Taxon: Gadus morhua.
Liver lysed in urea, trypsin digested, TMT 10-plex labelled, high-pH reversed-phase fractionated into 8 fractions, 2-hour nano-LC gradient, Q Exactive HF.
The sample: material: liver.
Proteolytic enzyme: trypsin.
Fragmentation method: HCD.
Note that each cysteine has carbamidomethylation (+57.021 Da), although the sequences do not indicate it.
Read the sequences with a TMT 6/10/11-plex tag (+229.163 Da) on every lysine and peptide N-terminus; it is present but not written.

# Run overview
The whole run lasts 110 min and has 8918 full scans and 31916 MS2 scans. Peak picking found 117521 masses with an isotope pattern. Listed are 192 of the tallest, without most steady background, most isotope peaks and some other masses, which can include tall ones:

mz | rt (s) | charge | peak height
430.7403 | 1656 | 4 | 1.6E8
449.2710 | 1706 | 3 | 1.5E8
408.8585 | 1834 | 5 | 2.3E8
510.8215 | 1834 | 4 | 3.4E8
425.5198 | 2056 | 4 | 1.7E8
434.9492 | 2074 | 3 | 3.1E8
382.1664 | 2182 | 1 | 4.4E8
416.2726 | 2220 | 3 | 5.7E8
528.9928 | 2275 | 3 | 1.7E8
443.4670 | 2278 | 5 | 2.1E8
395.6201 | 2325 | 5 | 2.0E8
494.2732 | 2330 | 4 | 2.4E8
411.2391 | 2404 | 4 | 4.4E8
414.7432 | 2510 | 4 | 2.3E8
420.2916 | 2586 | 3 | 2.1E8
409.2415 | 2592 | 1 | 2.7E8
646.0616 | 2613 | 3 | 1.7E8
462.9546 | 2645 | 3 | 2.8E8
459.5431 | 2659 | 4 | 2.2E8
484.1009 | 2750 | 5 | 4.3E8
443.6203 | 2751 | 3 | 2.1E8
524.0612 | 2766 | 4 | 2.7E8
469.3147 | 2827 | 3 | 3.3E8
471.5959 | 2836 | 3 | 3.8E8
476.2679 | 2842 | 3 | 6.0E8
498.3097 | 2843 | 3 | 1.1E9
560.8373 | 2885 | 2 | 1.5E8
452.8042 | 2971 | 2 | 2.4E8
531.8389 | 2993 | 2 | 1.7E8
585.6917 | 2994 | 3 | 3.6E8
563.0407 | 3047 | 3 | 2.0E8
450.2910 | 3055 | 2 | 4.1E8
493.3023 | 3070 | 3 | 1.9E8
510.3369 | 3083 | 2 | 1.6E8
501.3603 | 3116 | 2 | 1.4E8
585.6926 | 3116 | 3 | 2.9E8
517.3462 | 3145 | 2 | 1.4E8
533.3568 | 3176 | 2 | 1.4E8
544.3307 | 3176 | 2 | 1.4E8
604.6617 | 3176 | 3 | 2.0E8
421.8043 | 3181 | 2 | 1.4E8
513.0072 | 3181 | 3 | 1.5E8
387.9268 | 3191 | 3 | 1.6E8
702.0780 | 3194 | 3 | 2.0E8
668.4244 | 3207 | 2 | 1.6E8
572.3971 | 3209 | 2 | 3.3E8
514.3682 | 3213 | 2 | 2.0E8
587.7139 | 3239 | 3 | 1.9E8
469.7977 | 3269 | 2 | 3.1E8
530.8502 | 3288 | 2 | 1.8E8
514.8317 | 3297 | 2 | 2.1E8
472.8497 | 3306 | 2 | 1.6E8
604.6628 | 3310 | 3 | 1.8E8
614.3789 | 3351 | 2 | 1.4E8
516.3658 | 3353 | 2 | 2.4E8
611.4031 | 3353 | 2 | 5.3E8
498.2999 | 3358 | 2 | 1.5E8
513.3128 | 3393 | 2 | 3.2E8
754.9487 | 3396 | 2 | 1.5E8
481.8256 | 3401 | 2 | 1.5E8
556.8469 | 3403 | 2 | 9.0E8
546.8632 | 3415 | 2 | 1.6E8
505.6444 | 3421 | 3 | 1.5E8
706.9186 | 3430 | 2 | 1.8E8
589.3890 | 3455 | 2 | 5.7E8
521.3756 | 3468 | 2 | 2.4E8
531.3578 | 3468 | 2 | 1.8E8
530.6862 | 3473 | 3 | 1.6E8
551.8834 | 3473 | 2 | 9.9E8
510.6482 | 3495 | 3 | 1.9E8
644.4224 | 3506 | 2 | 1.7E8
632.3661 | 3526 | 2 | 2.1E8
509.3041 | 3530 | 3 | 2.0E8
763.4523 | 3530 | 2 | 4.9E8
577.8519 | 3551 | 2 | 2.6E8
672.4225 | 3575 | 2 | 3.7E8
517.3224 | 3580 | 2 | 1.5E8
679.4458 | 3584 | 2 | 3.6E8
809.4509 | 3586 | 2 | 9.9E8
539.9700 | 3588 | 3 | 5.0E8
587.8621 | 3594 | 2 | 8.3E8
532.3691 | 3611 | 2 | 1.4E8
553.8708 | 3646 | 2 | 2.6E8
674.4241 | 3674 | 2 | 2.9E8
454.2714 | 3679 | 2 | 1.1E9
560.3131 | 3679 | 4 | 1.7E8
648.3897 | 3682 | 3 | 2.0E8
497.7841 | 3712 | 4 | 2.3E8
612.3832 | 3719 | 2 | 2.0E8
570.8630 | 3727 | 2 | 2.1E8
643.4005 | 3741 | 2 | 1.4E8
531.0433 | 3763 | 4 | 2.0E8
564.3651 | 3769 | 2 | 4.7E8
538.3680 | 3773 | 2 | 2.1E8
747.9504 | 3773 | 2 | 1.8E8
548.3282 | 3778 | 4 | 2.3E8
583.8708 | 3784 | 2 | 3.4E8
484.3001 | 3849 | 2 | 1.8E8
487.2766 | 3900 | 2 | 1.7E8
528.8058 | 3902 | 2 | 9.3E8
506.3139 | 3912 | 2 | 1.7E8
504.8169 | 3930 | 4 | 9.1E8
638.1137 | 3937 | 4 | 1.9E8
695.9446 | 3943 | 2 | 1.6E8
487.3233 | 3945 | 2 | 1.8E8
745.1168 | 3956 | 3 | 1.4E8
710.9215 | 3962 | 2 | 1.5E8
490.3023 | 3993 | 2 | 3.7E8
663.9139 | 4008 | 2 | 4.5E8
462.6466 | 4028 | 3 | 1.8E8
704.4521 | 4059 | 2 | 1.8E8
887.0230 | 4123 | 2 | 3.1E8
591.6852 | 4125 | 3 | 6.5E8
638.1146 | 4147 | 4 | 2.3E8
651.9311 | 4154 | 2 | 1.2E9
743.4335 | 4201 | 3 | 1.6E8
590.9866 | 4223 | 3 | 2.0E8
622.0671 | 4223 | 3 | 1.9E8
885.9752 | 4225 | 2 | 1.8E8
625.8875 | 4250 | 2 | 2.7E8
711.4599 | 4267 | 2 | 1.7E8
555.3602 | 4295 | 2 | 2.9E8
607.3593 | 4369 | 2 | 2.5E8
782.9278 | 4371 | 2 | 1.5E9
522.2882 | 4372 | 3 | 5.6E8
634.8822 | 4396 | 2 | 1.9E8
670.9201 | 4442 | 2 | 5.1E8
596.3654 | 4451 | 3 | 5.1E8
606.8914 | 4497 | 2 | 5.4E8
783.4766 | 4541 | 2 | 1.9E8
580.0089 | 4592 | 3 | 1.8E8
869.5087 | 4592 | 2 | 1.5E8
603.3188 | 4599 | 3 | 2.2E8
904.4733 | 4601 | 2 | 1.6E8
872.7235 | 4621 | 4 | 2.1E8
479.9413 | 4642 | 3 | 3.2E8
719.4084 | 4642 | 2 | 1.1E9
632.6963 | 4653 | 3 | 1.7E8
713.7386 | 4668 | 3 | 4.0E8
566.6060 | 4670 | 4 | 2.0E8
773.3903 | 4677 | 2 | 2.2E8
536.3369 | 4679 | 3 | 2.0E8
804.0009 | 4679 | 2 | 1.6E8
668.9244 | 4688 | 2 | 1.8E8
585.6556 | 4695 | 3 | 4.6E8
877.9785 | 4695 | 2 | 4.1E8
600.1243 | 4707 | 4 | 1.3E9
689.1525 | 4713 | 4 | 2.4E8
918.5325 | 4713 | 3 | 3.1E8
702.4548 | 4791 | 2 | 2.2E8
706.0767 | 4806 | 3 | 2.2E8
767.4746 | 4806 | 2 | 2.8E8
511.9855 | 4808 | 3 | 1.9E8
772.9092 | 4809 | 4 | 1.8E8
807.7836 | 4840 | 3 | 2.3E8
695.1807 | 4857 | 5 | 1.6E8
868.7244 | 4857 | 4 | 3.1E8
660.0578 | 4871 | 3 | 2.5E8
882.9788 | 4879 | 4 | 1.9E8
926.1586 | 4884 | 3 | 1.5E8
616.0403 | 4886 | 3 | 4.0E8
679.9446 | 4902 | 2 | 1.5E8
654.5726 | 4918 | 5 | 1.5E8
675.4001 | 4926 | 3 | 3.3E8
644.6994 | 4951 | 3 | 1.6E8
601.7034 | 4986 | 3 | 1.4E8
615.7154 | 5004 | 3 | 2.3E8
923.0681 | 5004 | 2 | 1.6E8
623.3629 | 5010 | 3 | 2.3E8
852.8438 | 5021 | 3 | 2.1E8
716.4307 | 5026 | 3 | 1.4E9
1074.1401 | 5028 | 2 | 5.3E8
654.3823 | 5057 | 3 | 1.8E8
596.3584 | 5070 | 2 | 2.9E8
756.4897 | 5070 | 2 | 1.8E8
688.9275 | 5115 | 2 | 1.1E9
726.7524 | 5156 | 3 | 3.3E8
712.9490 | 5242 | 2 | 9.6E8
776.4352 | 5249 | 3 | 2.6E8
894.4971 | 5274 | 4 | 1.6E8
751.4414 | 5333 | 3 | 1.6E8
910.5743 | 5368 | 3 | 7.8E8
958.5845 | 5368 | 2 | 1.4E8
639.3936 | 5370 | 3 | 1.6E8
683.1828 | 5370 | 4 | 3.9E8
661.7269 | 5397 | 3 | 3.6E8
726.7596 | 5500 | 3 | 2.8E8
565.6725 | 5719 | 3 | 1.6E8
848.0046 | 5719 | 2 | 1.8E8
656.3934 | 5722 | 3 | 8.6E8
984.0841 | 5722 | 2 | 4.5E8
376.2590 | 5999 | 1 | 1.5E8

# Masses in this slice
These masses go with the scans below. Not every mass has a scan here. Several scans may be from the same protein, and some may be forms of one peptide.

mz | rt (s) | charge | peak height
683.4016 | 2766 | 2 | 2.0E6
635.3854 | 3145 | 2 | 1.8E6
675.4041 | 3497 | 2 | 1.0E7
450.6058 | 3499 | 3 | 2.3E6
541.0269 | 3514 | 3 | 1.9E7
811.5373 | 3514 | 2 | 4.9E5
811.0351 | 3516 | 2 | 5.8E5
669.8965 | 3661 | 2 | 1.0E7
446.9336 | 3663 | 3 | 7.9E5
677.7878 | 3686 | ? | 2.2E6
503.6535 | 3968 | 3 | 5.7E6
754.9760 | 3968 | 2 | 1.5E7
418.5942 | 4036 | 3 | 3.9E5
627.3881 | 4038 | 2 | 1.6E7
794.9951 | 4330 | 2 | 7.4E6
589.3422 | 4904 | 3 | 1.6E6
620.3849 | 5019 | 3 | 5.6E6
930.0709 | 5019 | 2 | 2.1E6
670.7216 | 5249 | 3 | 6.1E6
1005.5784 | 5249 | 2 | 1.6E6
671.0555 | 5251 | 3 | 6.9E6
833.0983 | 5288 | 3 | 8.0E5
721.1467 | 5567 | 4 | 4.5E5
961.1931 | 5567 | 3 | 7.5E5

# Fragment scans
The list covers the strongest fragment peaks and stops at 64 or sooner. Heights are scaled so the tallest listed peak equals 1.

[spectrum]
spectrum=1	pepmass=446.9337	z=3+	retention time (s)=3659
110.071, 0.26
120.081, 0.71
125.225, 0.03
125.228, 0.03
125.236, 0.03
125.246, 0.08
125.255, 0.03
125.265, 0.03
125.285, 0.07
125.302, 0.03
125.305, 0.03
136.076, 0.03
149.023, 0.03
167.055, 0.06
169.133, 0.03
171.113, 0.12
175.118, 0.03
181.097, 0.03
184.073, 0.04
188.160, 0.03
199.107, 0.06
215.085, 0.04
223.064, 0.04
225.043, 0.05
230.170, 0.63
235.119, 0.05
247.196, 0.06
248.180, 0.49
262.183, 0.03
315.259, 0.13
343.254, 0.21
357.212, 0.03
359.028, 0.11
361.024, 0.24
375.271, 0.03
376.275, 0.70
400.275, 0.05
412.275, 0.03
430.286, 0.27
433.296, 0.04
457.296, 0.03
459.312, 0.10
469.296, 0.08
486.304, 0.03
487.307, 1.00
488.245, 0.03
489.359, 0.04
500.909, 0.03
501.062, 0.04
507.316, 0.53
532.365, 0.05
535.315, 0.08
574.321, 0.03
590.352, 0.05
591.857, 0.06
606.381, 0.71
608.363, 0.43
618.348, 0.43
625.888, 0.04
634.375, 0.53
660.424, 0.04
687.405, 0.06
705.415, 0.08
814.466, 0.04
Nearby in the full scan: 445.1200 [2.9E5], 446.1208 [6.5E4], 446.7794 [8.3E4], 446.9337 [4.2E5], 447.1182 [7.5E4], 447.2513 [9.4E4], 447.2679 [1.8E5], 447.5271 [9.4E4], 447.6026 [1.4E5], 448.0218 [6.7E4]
Proposed sequence: ISGFPTMK - 99%
Peak assignments: y1+ +K at 376.28; y2+ +M at 507.32; y3+ +T at 608.36; y4+ +P at 705.42; b1+ +I at 343.25; b2+ +S at 430.29; b3+ +G at 487.31; b4+ +F at 634.38; y3-H2O+ at 590.35; y4-H2O+ at 687.41; b2-H2O+ at 412.28; b3-H2O+ at 469.30; b6-H2O+ at 814.47; a1+ at 315.26; a3+ at 459.31; a4+ at 606.38; internal-PT-CO at 171.11; internal-PT-H2O at 181.10; internal-PT at 199.11; immonium F at 120.08; cleaved tag at 230.17

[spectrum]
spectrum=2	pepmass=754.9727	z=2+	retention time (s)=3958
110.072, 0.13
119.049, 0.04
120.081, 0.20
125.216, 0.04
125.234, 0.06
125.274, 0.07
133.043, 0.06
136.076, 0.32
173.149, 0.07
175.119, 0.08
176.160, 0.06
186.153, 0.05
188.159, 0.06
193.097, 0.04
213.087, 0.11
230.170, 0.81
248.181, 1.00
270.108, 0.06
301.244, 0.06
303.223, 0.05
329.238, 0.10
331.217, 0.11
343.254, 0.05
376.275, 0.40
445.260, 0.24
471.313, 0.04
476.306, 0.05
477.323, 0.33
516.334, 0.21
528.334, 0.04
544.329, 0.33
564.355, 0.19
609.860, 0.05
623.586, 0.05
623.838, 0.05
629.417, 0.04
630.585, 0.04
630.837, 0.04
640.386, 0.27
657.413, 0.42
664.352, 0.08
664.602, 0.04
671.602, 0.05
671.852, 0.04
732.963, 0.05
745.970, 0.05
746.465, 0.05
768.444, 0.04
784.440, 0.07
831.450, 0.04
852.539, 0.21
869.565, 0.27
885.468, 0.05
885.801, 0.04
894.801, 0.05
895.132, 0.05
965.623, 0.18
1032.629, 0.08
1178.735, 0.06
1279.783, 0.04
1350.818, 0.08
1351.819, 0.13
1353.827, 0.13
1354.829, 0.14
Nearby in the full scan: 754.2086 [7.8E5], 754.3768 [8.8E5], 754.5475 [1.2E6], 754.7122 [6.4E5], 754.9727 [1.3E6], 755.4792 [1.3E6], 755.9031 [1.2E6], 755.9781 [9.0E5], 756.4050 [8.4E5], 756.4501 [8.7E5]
Proposed sequence: TNVLVLYTK - 99%
Peak assignments: y1+ +K at 376.28; y2+ +T at 477.32; y3+ +Y at 640.39; y5+ +VL at 852.54; y6+ +L at 965.62; y8+ +NV at 1178.74; b1+ +T at 331.22; b2+ +N at 445.26; b3+ +V at 544.33; b4+ +L at 657.41; b6+ +VL at 869.57; b7+ +Y at 1032.63; a1+ at 303.22; a3+ at 516.33; a4+ at 629.42; precursor-H2O++ at 745.97; precursor-NH3++ at 746.47; immonium Y at 136.08; cleaved tag at 230.17

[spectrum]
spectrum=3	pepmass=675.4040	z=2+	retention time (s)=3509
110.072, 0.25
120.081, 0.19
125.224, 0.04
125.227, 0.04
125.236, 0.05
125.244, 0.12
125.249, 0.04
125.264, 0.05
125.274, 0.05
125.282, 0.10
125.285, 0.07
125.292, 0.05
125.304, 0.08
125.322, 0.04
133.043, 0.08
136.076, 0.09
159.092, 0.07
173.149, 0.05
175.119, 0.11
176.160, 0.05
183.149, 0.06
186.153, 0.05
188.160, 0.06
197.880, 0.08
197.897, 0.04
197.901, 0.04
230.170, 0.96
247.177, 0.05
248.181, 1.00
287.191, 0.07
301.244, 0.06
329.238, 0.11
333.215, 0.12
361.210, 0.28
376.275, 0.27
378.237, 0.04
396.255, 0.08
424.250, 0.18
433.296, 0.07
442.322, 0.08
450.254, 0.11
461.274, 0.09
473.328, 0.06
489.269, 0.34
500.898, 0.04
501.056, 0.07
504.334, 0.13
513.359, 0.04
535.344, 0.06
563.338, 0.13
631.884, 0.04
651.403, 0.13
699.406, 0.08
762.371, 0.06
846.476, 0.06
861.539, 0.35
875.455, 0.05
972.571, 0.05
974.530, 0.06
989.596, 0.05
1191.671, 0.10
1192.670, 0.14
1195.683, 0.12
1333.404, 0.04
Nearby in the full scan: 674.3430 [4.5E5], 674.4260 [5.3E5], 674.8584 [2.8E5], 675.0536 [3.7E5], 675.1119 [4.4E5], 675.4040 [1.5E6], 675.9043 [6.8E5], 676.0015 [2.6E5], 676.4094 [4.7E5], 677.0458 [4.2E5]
Proposed sequence: MQPLFQK - 98%
Peak assignments: y1+ +K at 376.28; y2+ +Q at 504.33; y3+ +F at 651.40; y5+ +PL at 861.54; y6+ +Q at 989.60; b1+ +M at 361.21; b2+ +Q at 489.27; b4+ +PL at 699.41; b5+ +F at 846.48; b6+ +Q at 974.53; y6-NH3+ at 972.57; a1+ at 333.22; a2+ at 461.27; immonium F at 120.08; cleaved tag at 230.17

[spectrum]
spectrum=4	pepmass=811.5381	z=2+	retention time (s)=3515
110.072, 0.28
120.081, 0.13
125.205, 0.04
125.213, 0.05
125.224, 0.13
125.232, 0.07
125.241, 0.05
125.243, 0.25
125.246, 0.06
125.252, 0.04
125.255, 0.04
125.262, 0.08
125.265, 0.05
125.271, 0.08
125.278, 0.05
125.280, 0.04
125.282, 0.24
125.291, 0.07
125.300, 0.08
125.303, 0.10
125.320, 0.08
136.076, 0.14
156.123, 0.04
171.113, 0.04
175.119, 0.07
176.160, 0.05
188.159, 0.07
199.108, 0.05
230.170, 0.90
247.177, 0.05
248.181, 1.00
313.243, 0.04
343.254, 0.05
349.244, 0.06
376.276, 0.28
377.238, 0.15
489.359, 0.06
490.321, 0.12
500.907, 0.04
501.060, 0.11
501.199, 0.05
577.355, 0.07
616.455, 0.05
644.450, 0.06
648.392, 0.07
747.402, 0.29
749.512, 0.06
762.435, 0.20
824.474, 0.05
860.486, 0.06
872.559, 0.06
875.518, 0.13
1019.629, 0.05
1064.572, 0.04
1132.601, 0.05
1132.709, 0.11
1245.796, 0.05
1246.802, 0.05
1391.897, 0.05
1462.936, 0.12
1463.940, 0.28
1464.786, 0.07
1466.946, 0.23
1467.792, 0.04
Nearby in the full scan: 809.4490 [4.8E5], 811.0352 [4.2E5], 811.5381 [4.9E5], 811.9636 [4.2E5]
Proposed sequence: GKVEFLLK isolated at M+1 - 60%
Peak assignments: y1+ +K at 376.28; y2+ +L at 489.36; y4+ +FL at 749.51; b2+ +GK at 644.45; b4+ +VE at 872.56; b5+ +F at 1019.63; b6+ +L at 1132.71; b7+ +L at 1245.80; a2+ at 616.46; immonium F at 120.08; cleaved tag at 230.17; b7+ isotope at 1246.80

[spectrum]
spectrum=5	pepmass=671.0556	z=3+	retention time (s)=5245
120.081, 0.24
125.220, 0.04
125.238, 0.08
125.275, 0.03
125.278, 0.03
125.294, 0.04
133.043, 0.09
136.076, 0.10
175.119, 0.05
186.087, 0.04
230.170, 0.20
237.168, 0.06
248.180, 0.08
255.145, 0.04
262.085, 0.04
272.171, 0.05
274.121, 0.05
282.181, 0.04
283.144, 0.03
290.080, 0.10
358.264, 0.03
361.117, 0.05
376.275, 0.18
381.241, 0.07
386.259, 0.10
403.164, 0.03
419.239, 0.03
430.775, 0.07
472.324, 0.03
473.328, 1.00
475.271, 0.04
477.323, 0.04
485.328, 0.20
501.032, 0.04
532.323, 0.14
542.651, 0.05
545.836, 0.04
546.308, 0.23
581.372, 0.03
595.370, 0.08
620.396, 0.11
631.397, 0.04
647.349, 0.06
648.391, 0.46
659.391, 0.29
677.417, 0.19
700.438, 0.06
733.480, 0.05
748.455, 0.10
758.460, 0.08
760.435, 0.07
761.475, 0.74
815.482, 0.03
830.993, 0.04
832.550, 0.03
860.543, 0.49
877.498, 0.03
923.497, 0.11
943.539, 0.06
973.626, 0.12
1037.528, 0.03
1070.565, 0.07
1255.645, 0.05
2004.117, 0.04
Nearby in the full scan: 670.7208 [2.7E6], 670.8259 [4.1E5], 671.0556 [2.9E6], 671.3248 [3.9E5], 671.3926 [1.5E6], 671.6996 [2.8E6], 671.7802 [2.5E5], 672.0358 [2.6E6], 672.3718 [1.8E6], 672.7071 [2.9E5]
Proposed sequence: GVVYLVLCEAGFPK isolated at M+1 - 99%
Peak assignments: y1+ +K at 376.28; y2+ +P at 473.33; y2++ at 237.17; y3+ +F at 620.40; y4+ +G at 677.42; y5+ +A at 748.46; y6+ +E at 877.50; y7+ +C at 1037.53; b2+ +GV at 386.26; b3+ +V at 485.33; b4+ +Y at 648.39; b5+ +L at 761.48; b6+ +V at 860.54; b7+ +L at 973.63; a2+ at 358.26; a5+ at 733.48; a6+ at 832.55; internal-CE-CO at 262.09; internal-LC at 274.12; internal-CE at 290.08; internal-CEA at 361.12; internal-LCE at 403.16; immonium F at 120.08; immonium C(cam) at 133.04; immonium Y at 136.08; cleaved tag at 230.17

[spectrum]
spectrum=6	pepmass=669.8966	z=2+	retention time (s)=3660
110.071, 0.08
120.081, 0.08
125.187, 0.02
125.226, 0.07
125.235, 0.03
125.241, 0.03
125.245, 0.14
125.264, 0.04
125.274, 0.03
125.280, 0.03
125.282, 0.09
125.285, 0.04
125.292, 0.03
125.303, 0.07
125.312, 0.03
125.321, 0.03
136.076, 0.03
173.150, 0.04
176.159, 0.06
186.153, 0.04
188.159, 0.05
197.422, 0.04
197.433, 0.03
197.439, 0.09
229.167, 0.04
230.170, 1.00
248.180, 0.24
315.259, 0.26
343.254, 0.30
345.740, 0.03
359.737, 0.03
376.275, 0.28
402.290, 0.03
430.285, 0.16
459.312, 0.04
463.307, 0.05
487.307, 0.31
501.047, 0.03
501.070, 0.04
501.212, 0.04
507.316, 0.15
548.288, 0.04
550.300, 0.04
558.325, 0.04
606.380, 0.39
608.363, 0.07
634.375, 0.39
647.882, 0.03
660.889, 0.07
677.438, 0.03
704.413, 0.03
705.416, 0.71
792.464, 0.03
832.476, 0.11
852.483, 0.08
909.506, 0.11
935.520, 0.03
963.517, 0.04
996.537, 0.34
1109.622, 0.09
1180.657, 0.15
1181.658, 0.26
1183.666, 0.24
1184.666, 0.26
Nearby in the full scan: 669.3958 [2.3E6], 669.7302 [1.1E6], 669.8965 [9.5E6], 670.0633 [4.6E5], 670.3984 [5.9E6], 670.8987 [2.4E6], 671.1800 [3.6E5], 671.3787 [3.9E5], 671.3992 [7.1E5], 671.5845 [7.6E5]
Same neutral mass as scan 1, at another charge and at about the same time. Recurring here: scan 1's b1+, b2+, b3+, b4+, y1+, y2+, y3+ and y4+.
Proposed sequence: ISGFPTMK - 99%
Peak assignments: y1+ +K at 376.28; y2+ +M at 507.32; y3+ +T at 608.36; y4+ +P at 705.42; y5+ +F at 852.48; y6+ +G at 909.51; y7+ +S at 996.54; b1+ +I at 343.25; b2+ +S at 430.29; b3+ +G at 487.31; b4+ +F at 634.38; b6+ +PT at 832.48; b7+ +M at 963.52; a1+ at 315.26; a2+ at 402.29; a3+ at 459.31; a4+ at 606.38; a7+ at 935.52; precursor-H2O++ at 660.89; immonium F at 120.08; cleaved tag at 230.17

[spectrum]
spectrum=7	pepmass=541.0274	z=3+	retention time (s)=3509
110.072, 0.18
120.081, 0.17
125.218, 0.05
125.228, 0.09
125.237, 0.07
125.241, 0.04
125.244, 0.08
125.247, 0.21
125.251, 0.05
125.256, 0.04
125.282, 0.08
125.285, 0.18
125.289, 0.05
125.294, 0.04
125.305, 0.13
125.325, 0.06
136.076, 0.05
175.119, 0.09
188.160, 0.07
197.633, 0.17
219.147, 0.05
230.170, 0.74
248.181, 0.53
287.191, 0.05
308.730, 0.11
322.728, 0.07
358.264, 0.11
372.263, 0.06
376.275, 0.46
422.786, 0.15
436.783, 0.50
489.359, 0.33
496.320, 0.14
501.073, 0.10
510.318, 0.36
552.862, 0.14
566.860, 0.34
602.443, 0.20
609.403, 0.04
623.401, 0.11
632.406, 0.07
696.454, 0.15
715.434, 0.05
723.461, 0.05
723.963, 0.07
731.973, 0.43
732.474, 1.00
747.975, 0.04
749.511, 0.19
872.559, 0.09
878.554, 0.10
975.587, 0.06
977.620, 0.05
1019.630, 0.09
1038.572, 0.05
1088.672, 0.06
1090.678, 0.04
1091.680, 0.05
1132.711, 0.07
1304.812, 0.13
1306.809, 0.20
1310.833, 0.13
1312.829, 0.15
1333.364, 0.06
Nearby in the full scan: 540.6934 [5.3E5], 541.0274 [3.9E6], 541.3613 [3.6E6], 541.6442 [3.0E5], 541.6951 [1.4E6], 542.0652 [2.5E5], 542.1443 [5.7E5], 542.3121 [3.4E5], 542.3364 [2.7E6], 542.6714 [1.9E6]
Proposed sequence: GKVEFLLK - 99%
Peak assignments: y1+ +K at 376.28; y2+ +L at 489.36; y3+ +L at 602.44; y4+ +F at 749.51; y5+ +E at 878.55; y6+ +V at 977.62; b1+ +G at 287.19; b2++ +K at 322.73; b3++ +V at 372.26; b4+ +E at 872.56; b4++ at 436.78; b5+ +F at 1019.63; b5++ at 510.32; b6+ +L at 1132.71; b6++ at 566.86; b7++ +L at 623.40; y1-H2O+ at 358.26; immonium F at 120.08; cleaved tag at 230.17

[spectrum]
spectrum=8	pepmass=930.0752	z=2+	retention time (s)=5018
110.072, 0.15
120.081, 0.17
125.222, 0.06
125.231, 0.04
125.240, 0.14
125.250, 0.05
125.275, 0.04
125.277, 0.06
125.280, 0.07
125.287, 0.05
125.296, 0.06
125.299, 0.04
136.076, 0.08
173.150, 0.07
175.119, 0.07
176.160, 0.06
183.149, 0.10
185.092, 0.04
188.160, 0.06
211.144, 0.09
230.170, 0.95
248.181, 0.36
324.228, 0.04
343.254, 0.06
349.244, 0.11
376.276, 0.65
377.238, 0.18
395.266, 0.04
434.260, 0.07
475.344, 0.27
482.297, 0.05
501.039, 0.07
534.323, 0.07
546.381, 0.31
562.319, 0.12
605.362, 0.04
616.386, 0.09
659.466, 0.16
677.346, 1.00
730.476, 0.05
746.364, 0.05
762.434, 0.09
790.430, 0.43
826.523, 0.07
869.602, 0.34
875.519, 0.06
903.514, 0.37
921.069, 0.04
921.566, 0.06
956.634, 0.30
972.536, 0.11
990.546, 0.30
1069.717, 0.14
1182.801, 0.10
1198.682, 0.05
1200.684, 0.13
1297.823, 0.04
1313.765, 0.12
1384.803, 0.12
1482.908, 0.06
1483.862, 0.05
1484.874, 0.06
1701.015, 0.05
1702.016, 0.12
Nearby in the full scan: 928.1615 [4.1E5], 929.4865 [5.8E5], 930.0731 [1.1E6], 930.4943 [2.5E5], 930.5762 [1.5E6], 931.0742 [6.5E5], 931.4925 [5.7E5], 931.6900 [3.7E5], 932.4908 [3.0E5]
Proposed sequence: FGQDIISPLLAVK - 99%
Peak assignments: y1+ +K at 376.28; y2+ +V at 475.34; y3+ +A at 546.38; y4+ +L at 659.47; y6+ +PL at 869.60; y7+ +S at 956.63; y8+ +I at 1069.72; y9+ +I at 1182.80; y10+ +D at 1297.82; y12+ +GQ at 1482.91; b1+ +F at 377.24; b2+ +G at 434.26; b3+ +Q at 562.32; b4+ +D at 677.35; b5+ +I at 790.43; b6+ +I at 903.51; b7+ +S at 990.55; b9+ +PL at 1200.68; b10+ +L at 1313.77; b11+ +A at 1384.80; b12+ +V at 1483.86; b7-H2O+ at 972.54; a1+ at 349.24; a3+ at 534.32; a5+ at 762.43; a6+ at 875.52; precursor-H2O++ at 921.07; precursor-NH3++ at 921.57; internal-PL-CO at 183.15; internal-SP at 185.09; internal-PL at 211.14; internal-PLL at 324.23; internal-PLLA at 395.27; immonium F at 120.08; cleaved tag at 230.17; b12+ isotope at 1484.87

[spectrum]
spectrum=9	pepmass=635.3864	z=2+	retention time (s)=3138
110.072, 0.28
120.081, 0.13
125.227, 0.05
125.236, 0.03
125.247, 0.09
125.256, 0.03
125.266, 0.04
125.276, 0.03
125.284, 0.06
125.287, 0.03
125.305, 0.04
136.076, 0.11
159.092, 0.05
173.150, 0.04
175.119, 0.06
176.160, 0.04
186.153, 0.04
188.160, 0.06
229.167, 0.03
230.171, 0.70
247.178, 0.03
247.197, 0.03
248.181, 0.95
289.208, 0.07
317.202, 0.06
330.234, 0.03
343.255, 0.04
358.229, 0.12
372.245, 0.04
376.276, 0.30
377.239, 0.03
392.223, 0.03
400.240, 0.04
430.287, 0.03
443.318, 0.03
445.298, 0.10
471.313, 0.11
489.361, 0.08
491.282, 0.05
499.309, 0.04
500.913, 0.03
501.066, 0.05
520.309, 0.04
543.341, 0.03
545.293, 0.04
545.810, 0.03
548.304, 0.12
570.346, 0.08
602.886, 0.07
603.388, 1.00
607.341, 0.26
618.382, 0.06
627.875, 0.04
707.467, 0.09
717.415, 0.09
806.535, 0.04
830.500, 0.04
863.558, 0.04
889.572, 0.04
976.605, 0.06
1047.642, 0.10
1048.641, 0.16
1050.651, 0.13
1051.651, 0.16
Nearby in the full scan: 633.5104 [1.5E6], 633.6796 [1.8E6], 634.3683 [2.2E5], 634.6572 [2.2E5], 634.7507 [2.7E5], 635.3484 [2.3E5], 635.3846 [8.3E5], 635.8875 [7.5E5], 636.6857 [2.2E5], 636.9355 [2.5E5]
Proposed sequence: SM(+15.99)VAFLK - 80%; else SM(+15.99)VAFIK - 5%
Peak assignments for the leading candidate: y1+ +K at 376.28; y2+ +L at 489.36; y4+ +AF at 707.47; y5+ +V at 806.54; b1+ +S at 317.20; y6-CH4SO+ at 889.57; b2-CH4SO+ at 400.24; b3-CH4SO+ at 499.31; b3-H2O+ at 545.29; b4-CH4SO+ at 570.35; b5-CH4SO+ at 717.42; b6-CH4SO+ at 830.50; a1+ at 289.21; precursor-CH4SO++ at 603.39; immonium F at 120.08; cleaved tag at 230.17

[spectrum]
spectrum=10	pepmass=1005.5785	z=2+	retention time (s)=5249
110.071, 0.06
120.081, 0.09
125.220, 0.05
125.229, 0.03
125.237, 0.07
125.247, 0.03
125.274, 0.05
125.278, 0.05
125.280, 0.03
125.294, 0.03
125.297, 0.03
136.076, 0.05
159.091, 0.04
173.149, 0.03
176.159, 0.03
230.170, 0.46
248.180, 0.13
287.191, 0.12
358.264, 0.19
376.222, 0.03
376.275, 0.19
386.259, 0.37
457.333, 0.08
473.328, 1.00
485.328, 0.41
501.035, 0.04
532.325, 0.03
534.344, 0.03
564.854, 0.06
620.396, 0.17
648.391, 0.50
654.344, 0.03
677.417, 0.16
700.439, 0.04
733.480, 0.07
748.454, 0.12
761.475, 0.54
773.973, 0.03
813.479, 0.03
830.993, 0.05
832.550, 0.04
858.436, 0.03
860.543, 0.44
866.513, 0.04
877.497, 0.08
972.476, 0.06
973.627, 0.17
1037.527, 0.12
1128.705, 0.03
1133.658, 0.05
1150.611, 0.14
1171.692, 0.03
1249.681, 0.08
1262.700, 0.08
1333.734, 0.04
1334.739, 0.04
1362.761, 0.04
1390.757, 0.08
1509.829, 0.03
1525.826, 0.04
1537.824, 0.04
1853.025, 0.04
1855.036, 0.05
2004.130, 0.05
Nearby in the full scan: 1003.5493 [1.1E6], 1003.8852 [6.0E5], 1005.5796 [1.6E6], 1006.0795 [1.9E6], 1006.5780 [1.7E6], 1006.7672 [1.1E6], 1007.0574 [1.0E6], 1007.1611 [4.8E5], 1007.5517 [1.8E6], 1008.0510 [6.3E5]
Proposed sequence: GVVYLVLCEAGFPK - 99%
Peak assignments: y1+ +K at 376.28; y2+ +P at 473.33; y3+ +F at 620.40; y4+ +G at 677.42; y5+ +A at 748.45; y6+ +E at 877.50; y7+ +C at 1037.53; y8+ +L at 1150.61; y9+ +V at 1249.68; y10+ +L at 1362.76; y11+ +Y at 1525.83; b1+ +G at 287.19; b2+ +V at 386.26; b3+ +V at 485.33; b4+ +Y at 648.39; b5+ +L at 761.48; b6+ +V at 860.54; b7+ +L at 973.63; b8+ +C at 1133.66; b9+ +E at 1262.70; b10+ +A at 1333.73; b11+ +G at 1390.76; b12+ +F at 1537.82; a2+ at 358.26; a3+ at 457.33; a5+ at 733.48; a6+ at 832.55; a12+ at 1509.83; internal-VYL at 376.22; immonium F at 120.08; immonium Y at 136.08; cleaved tag at 230.17; b10+ isotope at 1334.74

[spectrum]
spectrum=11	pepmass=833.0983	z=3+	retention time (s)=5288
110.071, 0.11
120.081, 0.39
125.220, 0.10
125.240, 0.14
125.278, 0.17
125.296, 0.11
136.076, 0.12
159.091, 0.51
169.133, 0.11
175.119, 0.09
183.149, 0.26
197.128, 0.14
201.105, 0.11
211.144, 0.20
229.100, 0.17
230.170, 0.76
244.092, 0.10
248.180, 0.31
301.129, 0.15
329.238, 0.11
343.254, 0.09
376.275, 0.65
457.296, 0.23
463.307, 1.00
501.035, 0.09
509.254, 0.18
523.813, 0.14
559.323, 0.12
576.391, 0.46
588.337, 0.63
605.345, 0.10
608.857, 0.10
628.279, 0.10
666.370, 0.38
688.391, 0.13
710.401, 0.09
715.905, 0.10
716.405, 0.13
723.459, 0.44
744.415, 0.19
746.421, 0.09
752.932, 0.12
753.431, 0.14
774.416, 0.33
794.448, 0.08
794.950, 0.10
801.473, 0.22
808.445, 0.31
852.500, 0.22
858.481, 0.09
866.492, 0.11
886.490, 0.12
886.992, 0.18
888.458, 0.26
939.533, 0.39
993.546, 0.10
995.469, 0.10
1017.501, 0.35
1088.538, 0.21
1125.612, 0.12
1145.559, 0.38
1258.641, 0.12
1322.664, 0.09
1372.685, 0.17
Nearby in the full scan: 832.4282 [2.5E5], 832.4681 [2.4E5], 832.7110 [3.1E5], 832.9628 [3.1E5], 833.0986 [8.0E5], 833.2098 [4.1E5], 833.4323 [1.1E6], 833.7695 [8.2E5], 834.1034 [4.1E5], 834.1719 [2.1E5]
Proposed sequence: VGAMWNEAGLNWSEFLSK - 90%
Peak assignments: y1+ +K at 376.28; y2+ +S at 463.31; y3+ +L at 576.39; y4+ +F at 723.46; y5+ +E at 852.50; y6+ +S at 939.53; y7+ +W at 1125.61; b1+ +V at 329.24; b3+ +GA at 457.30; b4+ +M at 588.34; b5+ +W at 774.42; b6+ +N at 888.46; b7+ +E at 1017.50; b8+ +A at 1088.54; b9+ +G at 1145.56; b10+ +L at 1258.64; b11+ +N at 1372.69; a5+ at 746.42; internal-NE at 244.09; internal-WN at 301.13; immonium F at 120.08; immonium W at 159.09; cleaved tag at 230.17

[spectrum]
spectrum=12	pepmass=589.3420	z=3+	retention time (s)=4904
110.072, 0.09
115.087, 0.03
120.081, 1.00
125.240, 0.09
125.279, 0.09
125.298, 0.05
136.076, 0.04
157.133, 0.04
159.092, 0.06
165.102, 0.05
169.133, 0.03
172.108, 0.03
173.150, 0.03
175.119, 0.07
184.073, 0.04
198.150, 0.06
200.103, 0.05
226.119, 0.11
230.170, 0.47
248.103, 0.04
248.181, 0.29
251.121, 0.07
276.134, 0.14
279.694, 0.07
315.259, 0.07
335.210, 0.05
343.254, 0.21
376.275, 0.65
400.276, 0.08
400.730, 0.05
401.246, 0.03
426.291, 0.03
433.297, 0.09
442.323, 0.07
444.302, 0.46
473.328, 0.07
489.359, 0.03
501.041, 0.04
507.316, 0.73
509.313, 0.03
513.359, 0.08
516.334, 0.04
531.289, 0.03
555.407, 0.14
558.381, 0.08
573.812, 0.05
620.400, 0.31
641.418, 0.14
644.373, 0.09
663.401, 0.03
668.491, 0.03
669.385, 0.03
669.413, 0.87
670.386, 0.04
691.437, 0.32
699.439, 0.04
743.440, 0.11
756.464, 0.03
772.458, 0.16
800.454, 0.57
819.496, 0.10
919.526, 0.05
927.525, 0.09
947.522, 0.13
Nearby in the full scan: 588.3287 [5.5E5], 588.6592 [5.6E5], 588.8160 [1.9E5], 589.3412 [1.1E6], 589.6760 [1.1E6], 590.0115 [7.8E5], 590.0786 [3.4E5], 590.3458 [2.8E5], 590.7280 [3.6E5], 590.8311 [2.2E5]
Proposed sequence: LTPQMFQALMK - 99%
Peak assignments: y1+ +K at 376.28; y2+ +M at 507.32; y3+ +L at 620.40; y4+ +A at 691.44; y5+ +Q at 819.50; b1+ +L at 343.25; b2+ +T at 444.30; b4+ +PQ at 669.41; b5+ +M at 800.45; b6+ +F at 947.52; b2-H2O+ at 426.29; a1+ at 315.26; a3+ at 513.36; a4+ at 641.42; a5+ at 772.46; a6+ at 919.53; internal-QA-CO at 172.11; internal-QA at 200.10; internal-PQ at 226.12; internal-FQ at 276.13; immonium F at 120.08; cleaved tag at 230.17

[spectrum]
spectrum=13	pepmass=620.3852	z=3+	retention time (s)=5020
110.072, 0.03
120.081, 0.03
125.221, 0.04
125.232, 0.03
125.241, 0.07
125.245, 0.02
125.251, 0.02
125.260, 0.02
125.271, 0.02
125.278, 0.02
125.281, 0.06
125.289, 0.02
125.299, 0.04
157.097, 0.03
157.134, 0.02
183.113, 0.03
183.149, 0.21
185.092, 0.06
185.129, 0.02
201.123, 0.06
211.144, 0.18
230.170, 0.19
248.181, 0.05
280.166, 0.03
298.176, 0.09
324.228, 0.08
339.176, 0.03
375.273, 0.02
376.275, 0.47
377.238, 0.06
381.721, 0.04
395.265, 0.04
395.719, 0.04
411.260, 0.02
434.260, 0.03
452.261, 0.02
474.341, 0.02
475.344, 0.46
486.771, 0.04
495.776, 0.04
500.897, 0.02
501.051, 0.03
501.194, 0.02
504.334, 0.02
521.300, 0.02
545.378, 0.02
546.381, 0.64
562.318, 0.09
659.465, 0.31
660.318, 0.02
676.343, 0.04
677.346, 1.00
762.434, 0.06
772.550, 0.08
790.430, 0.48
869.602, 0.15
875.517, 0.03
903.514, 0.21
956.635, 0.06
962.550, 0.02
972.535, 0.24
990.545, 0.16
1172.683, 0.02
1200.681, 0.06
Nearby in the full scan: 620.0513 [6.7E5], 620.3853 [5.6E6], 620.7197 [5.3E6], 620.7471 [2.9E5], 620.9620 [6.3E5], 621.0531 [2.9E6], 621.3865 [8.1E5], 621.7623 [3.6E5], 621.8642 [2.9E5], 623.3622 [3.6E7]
The same neutral mass as scan 8, at another charge and at about the same time. Recurring here: that scan's b7+, b9+, y1+, y2+, y3+, y4+, y6+ and y7+.
Proposed sequence: FGQDIISPLLAVK - 99%
Peak assignments: y1+ +K at 376.28; y2+ +V at 475.34; y3+ +A at 546.38; y4+ +L at 659.47; y5+ +L at 772.55; y6+ +P at 869.60; y7+ +S at 956.64; b1+ +F at 377.24; b2+ +G at 434.26; b3+ +Q at 562.32; b4+ +D at 677.35; b5+ +I at 790.43; b6+ +I at 903.51; b7+ +S at 990.55; b9+ +PL at 1200.68; b4-NH3+ at 660.32; b7-H2O+ at 972.54; a5+ at 762.43; a6+ at 875.52; a7+ at 962.55; a9+ at 1172.68; internal-SP-CO at 157.10; internal-LA-CO at 157.13; internal-IS-H2O at 183.11; internal-PL-CO at 183.15; internal-SP at 185.09; internal-LA at 185.13; internal-IS at 201.12; internal-PL at 211.14; internal-ISP-H2O at 280.17; internal-ISP at 298.18; internal-PLL at 324.23; internal-PLLA at 395.27; internal-IISP at 411.26; immonium F at 120.08; cleaved tag at 230.17

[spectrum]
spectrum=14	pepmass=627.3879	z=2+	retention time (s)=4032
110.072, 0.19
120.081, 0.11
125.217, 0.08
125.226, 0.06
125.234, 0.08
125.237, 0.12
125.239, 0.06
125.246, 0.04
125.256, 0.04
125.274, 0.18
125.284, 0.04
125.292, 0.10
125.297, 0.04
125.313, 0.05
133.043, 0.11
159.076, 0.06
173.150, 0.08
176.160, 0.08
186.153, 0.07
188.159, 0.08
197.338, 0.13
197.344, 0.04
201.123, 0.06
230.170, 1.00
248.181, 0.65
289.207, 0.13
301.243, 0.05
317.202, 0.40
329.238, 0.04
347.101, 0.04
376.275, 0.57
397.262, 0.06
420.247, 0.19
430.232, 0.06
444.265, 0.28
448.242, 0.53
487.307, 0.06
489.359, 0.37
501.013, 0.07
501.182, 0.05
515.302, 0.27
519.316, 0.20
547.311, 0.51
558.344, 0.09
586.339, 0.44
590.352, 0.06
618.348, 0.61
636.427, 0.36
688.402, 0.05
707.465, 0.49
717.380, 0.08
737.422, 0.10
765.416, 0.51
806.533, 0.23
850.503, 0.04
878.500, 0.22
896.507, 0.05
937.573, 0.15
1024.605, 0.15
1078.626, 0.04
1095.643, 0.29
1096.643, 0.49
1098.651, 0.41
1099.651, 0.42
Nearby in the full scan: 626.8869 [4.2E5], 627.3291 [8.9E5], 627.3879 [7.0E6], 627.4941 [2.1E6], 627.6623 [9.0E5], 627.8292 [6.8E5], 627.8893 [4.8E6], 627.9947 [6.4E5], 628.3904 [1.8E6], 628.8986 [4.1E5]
Proposed sequence: SMVAFLK - 95%; else SMVAFIK - 5%
Peak assignments for the leading candidate: y1+ +K at 376.28; y2+ +L at 489.36; y3+ +F at 636.43; y4+ +A at 707.47; y5+ +V at 806.53; y6+ +M at 937.57; b1+ +S at 317.20; b2+ +M at 448.24; b3+ +V at 547.31; b4+ +A at 618.35; b5+ +F at 765.42; b6+ +L at 878.50; b2-H2O+ at 430.23; a1+ at 289.21; a2+ at 420.25; a3+ at 519.32; a4+ at 590.35; a5+ at 737.42; a6+ at 850.50; immonium F at 120.08; cleaved tag at 230.17

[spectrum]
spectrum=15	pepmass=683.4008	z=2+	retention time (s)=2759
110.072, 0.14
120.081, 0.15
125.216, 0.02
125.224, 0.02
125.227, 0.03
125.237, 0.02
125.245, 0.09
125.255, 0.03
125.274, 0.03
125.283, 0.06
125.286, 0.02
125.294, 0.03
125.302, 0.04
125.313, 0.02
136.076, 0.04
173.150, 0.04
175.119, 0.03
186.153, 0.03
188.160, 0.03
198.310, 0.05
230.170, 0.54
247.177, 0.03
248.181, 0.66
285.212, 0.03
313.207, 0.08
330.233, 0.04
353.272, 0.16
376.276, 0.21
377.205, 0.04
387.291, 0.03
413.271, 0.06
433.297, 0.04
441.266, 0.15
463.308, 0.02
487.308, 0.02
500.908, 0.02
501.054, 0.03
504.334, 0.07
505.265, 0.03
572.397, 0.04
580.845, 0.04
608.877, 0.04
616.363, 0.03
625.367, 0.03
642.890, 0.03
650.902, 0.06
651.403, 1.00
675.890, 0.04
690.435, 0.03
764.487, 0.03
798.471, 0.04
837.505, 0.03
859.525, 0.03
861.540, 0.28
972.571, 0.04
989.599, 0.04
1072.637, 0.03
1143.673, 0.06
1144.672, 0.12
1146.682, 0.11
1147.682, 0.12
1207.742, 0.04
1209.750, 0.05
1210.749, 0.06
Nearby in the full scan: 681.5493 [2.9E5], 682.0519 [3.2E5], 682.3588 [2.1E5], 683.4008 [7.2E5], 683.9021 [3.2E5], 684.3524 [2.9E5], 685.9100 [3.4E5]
Against scan 3, the neutral mass is about 15.99 Da heavier. The peaks in common include scan 3's y1+, y2+, y3+, y5+ and y6+. Shifted by that mass: that scan's b1+ to 377.21, b2+ to 505.27.
Proposed sequence: M(+15.99)QPLFQK - 99%
Peak assignments: y1+ +K at 376.28; y2+ +Q at 504.33; y3+ +F at 651.40; y4+ +L at 764.49; y5+ +P at 861.54; y6+ +Q at 989.60; b1+ +M(+15.99) at 377.21; b2+ +Q at 505.27; y2-NH3+ at 487.31; y6-NH3+ at 972.57; b2-CH4SO+ at 441.27; b5-CH4SO+ at 798.47; immonium F at 120.08; cleaved tag at 230.17

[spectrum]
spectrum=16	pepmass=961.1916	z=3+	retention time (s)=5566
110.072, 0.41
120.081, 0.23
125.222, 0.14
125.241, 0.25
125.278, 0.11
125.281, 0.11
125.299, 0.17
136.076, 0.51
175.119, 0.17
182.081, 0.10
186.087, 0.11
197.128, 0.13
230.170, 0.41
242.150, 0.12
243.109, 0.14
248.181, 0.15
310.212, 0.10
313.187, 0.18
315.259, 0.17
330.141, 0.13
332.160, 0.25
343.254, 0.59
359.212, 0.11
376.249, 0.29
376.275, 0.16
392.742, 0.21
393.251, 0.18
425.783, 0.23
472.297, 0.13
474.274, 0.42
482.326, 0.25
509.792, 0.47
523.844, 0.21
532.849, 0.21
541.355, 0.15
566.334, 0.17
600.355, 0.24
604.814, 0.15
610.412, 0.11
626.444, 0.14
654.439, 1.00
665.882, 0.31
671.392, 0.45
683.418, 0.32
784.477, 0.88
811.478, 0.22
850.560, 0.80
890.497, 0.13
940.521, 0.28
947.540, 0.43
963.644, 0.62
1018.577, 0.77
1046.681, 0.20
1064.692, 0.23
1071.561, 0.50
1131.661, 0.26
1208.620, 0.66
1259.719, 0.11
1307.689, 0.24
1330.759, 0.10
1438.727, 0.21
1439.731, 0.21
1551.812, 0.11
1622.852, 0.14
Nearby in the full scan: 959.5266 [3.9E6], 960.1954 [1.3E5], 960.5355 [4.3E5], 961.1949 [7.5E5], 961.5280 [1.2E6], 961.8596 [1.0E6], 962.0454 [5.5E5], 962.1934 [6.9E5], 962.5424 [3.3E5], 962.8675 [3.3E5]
Proposed sequence: ELQALYALQALMVHMEQPANLLR - 99%
Peak assignments: y1+ +R at 175.12; y6+ at 683.42; y7+ +Q at 811.48; y8+ +E at 940.52; y9+ +M at 1071.56; y10+ +H at 1208.62; y10++ at 604.81; y11+ +V at 1307.69; y12+ +M at 1438.73; y13+ +L at 1551.81; y14+ +A at 1622.85; b1+ +E at 359.21; b2+ +L at 472.30; b3+ +Q at 600.36; b4+ +A at 671.39; b5+ +L at 784.48; b6+ +Y at 947.54; b7+ +A at 1018.58; b8+ +L at 1131.66; b9+ +Q at 1259.72; b10+ +A at 1330.76; internal-AN at 186.09; internal-LQ at 242.15; internal-LQA at 313.19; immonium H at 110.07; immonium Y at 136.08; cleaved tag at 230.17; y12+ isotope at 1439.73

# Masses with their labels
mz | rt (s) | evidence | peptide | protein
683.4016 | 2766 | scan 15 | M(+15.99)QPLFQK | PDIA5
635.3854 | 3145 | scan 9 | SM(+15.99)VAFLK (I or L uncertain) | PDIA5
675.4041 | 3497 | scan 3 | MQPLFQK | PDIA5
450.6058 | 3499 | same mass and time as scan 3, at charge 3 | MQPLFQK | PDIA5
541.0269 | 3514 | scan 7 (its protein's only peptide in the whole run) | GKVEFLLK | Chromobox 1 (A0A8C5F6G3) (rests on one peptide)
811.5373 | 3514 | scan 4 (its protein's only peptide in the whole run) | GKVEFLLK isolated at M+1 (uncertain) | Chromobox 1 (A0A8C5F6G3), if the peptide is right (rests on one peptide)
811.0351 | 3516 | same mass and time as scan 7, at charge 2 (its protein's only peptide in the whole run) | GKVEFLLK | Chromobox 1 (A0A8C5F6G3) (rests on one peptide)
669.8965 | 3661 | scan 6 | ISGFPTMK | PDIA5
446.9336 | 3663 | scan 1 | ISGFPTMK | PDIA5
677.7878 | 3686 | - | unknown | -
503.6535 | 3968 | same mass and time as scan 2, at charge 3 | TNVLVLYTK | PDIA5
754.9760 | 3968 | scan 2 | TNVLVLYTK | PDIA5
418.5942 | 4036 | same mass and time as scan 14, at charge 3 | SMVAFLK | PDIA5
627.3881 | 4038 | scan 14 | SMVAFLK | PDIA5
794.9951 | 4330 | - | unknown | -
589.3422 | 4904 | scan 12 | LTPQMFQALMK | eif4g1a
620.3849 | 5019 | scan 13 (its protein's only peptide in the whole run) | FGQDIISPLLAVK | scfd1 (rests on one peptide)
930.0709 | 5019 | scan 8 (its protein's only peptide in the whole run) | FGQDIISPLLAVK | scfd1 (rests on one peptide)
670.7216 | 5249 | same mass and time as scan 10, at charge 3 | GVVYLVLCEAGFPK | sec22bb
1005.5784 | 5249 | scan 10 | GVVYLVLCEAGFPK | sec22bb
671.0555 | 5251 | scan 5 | GVVYLVLCEAGFPK isolated at M+1 | sec22bb
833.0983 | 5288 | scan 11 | VGAMWNEAGLNWSEFLSK | eif4g1a
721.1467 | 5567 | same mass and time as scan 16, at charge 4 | ELQALYALQALMVHMEQPANLLR | eif4g1a
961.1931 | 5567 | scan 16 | ELQALYALQALMVHMEQPANLLR | eif4g1a

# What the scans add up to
- Scans 1, 2, 3, 6, 9, 14 and 15: 4 peptides of Protein disulfide isomerase family A, member 5 (PDIA5, A0A8C5FN34). These scans cover residues 86-94, 169-175, 227-233 and 388-395 of its 558 residues.
- Scans 11, 12 and 16: 3 peptides of Eukaryotic translation initiation factor 4 gamma 1-like (eif4g1a, A0A8C5CHW4). These scans cover residues 983-993, 1633-1650 and 1763-1785 of its 1841 residues.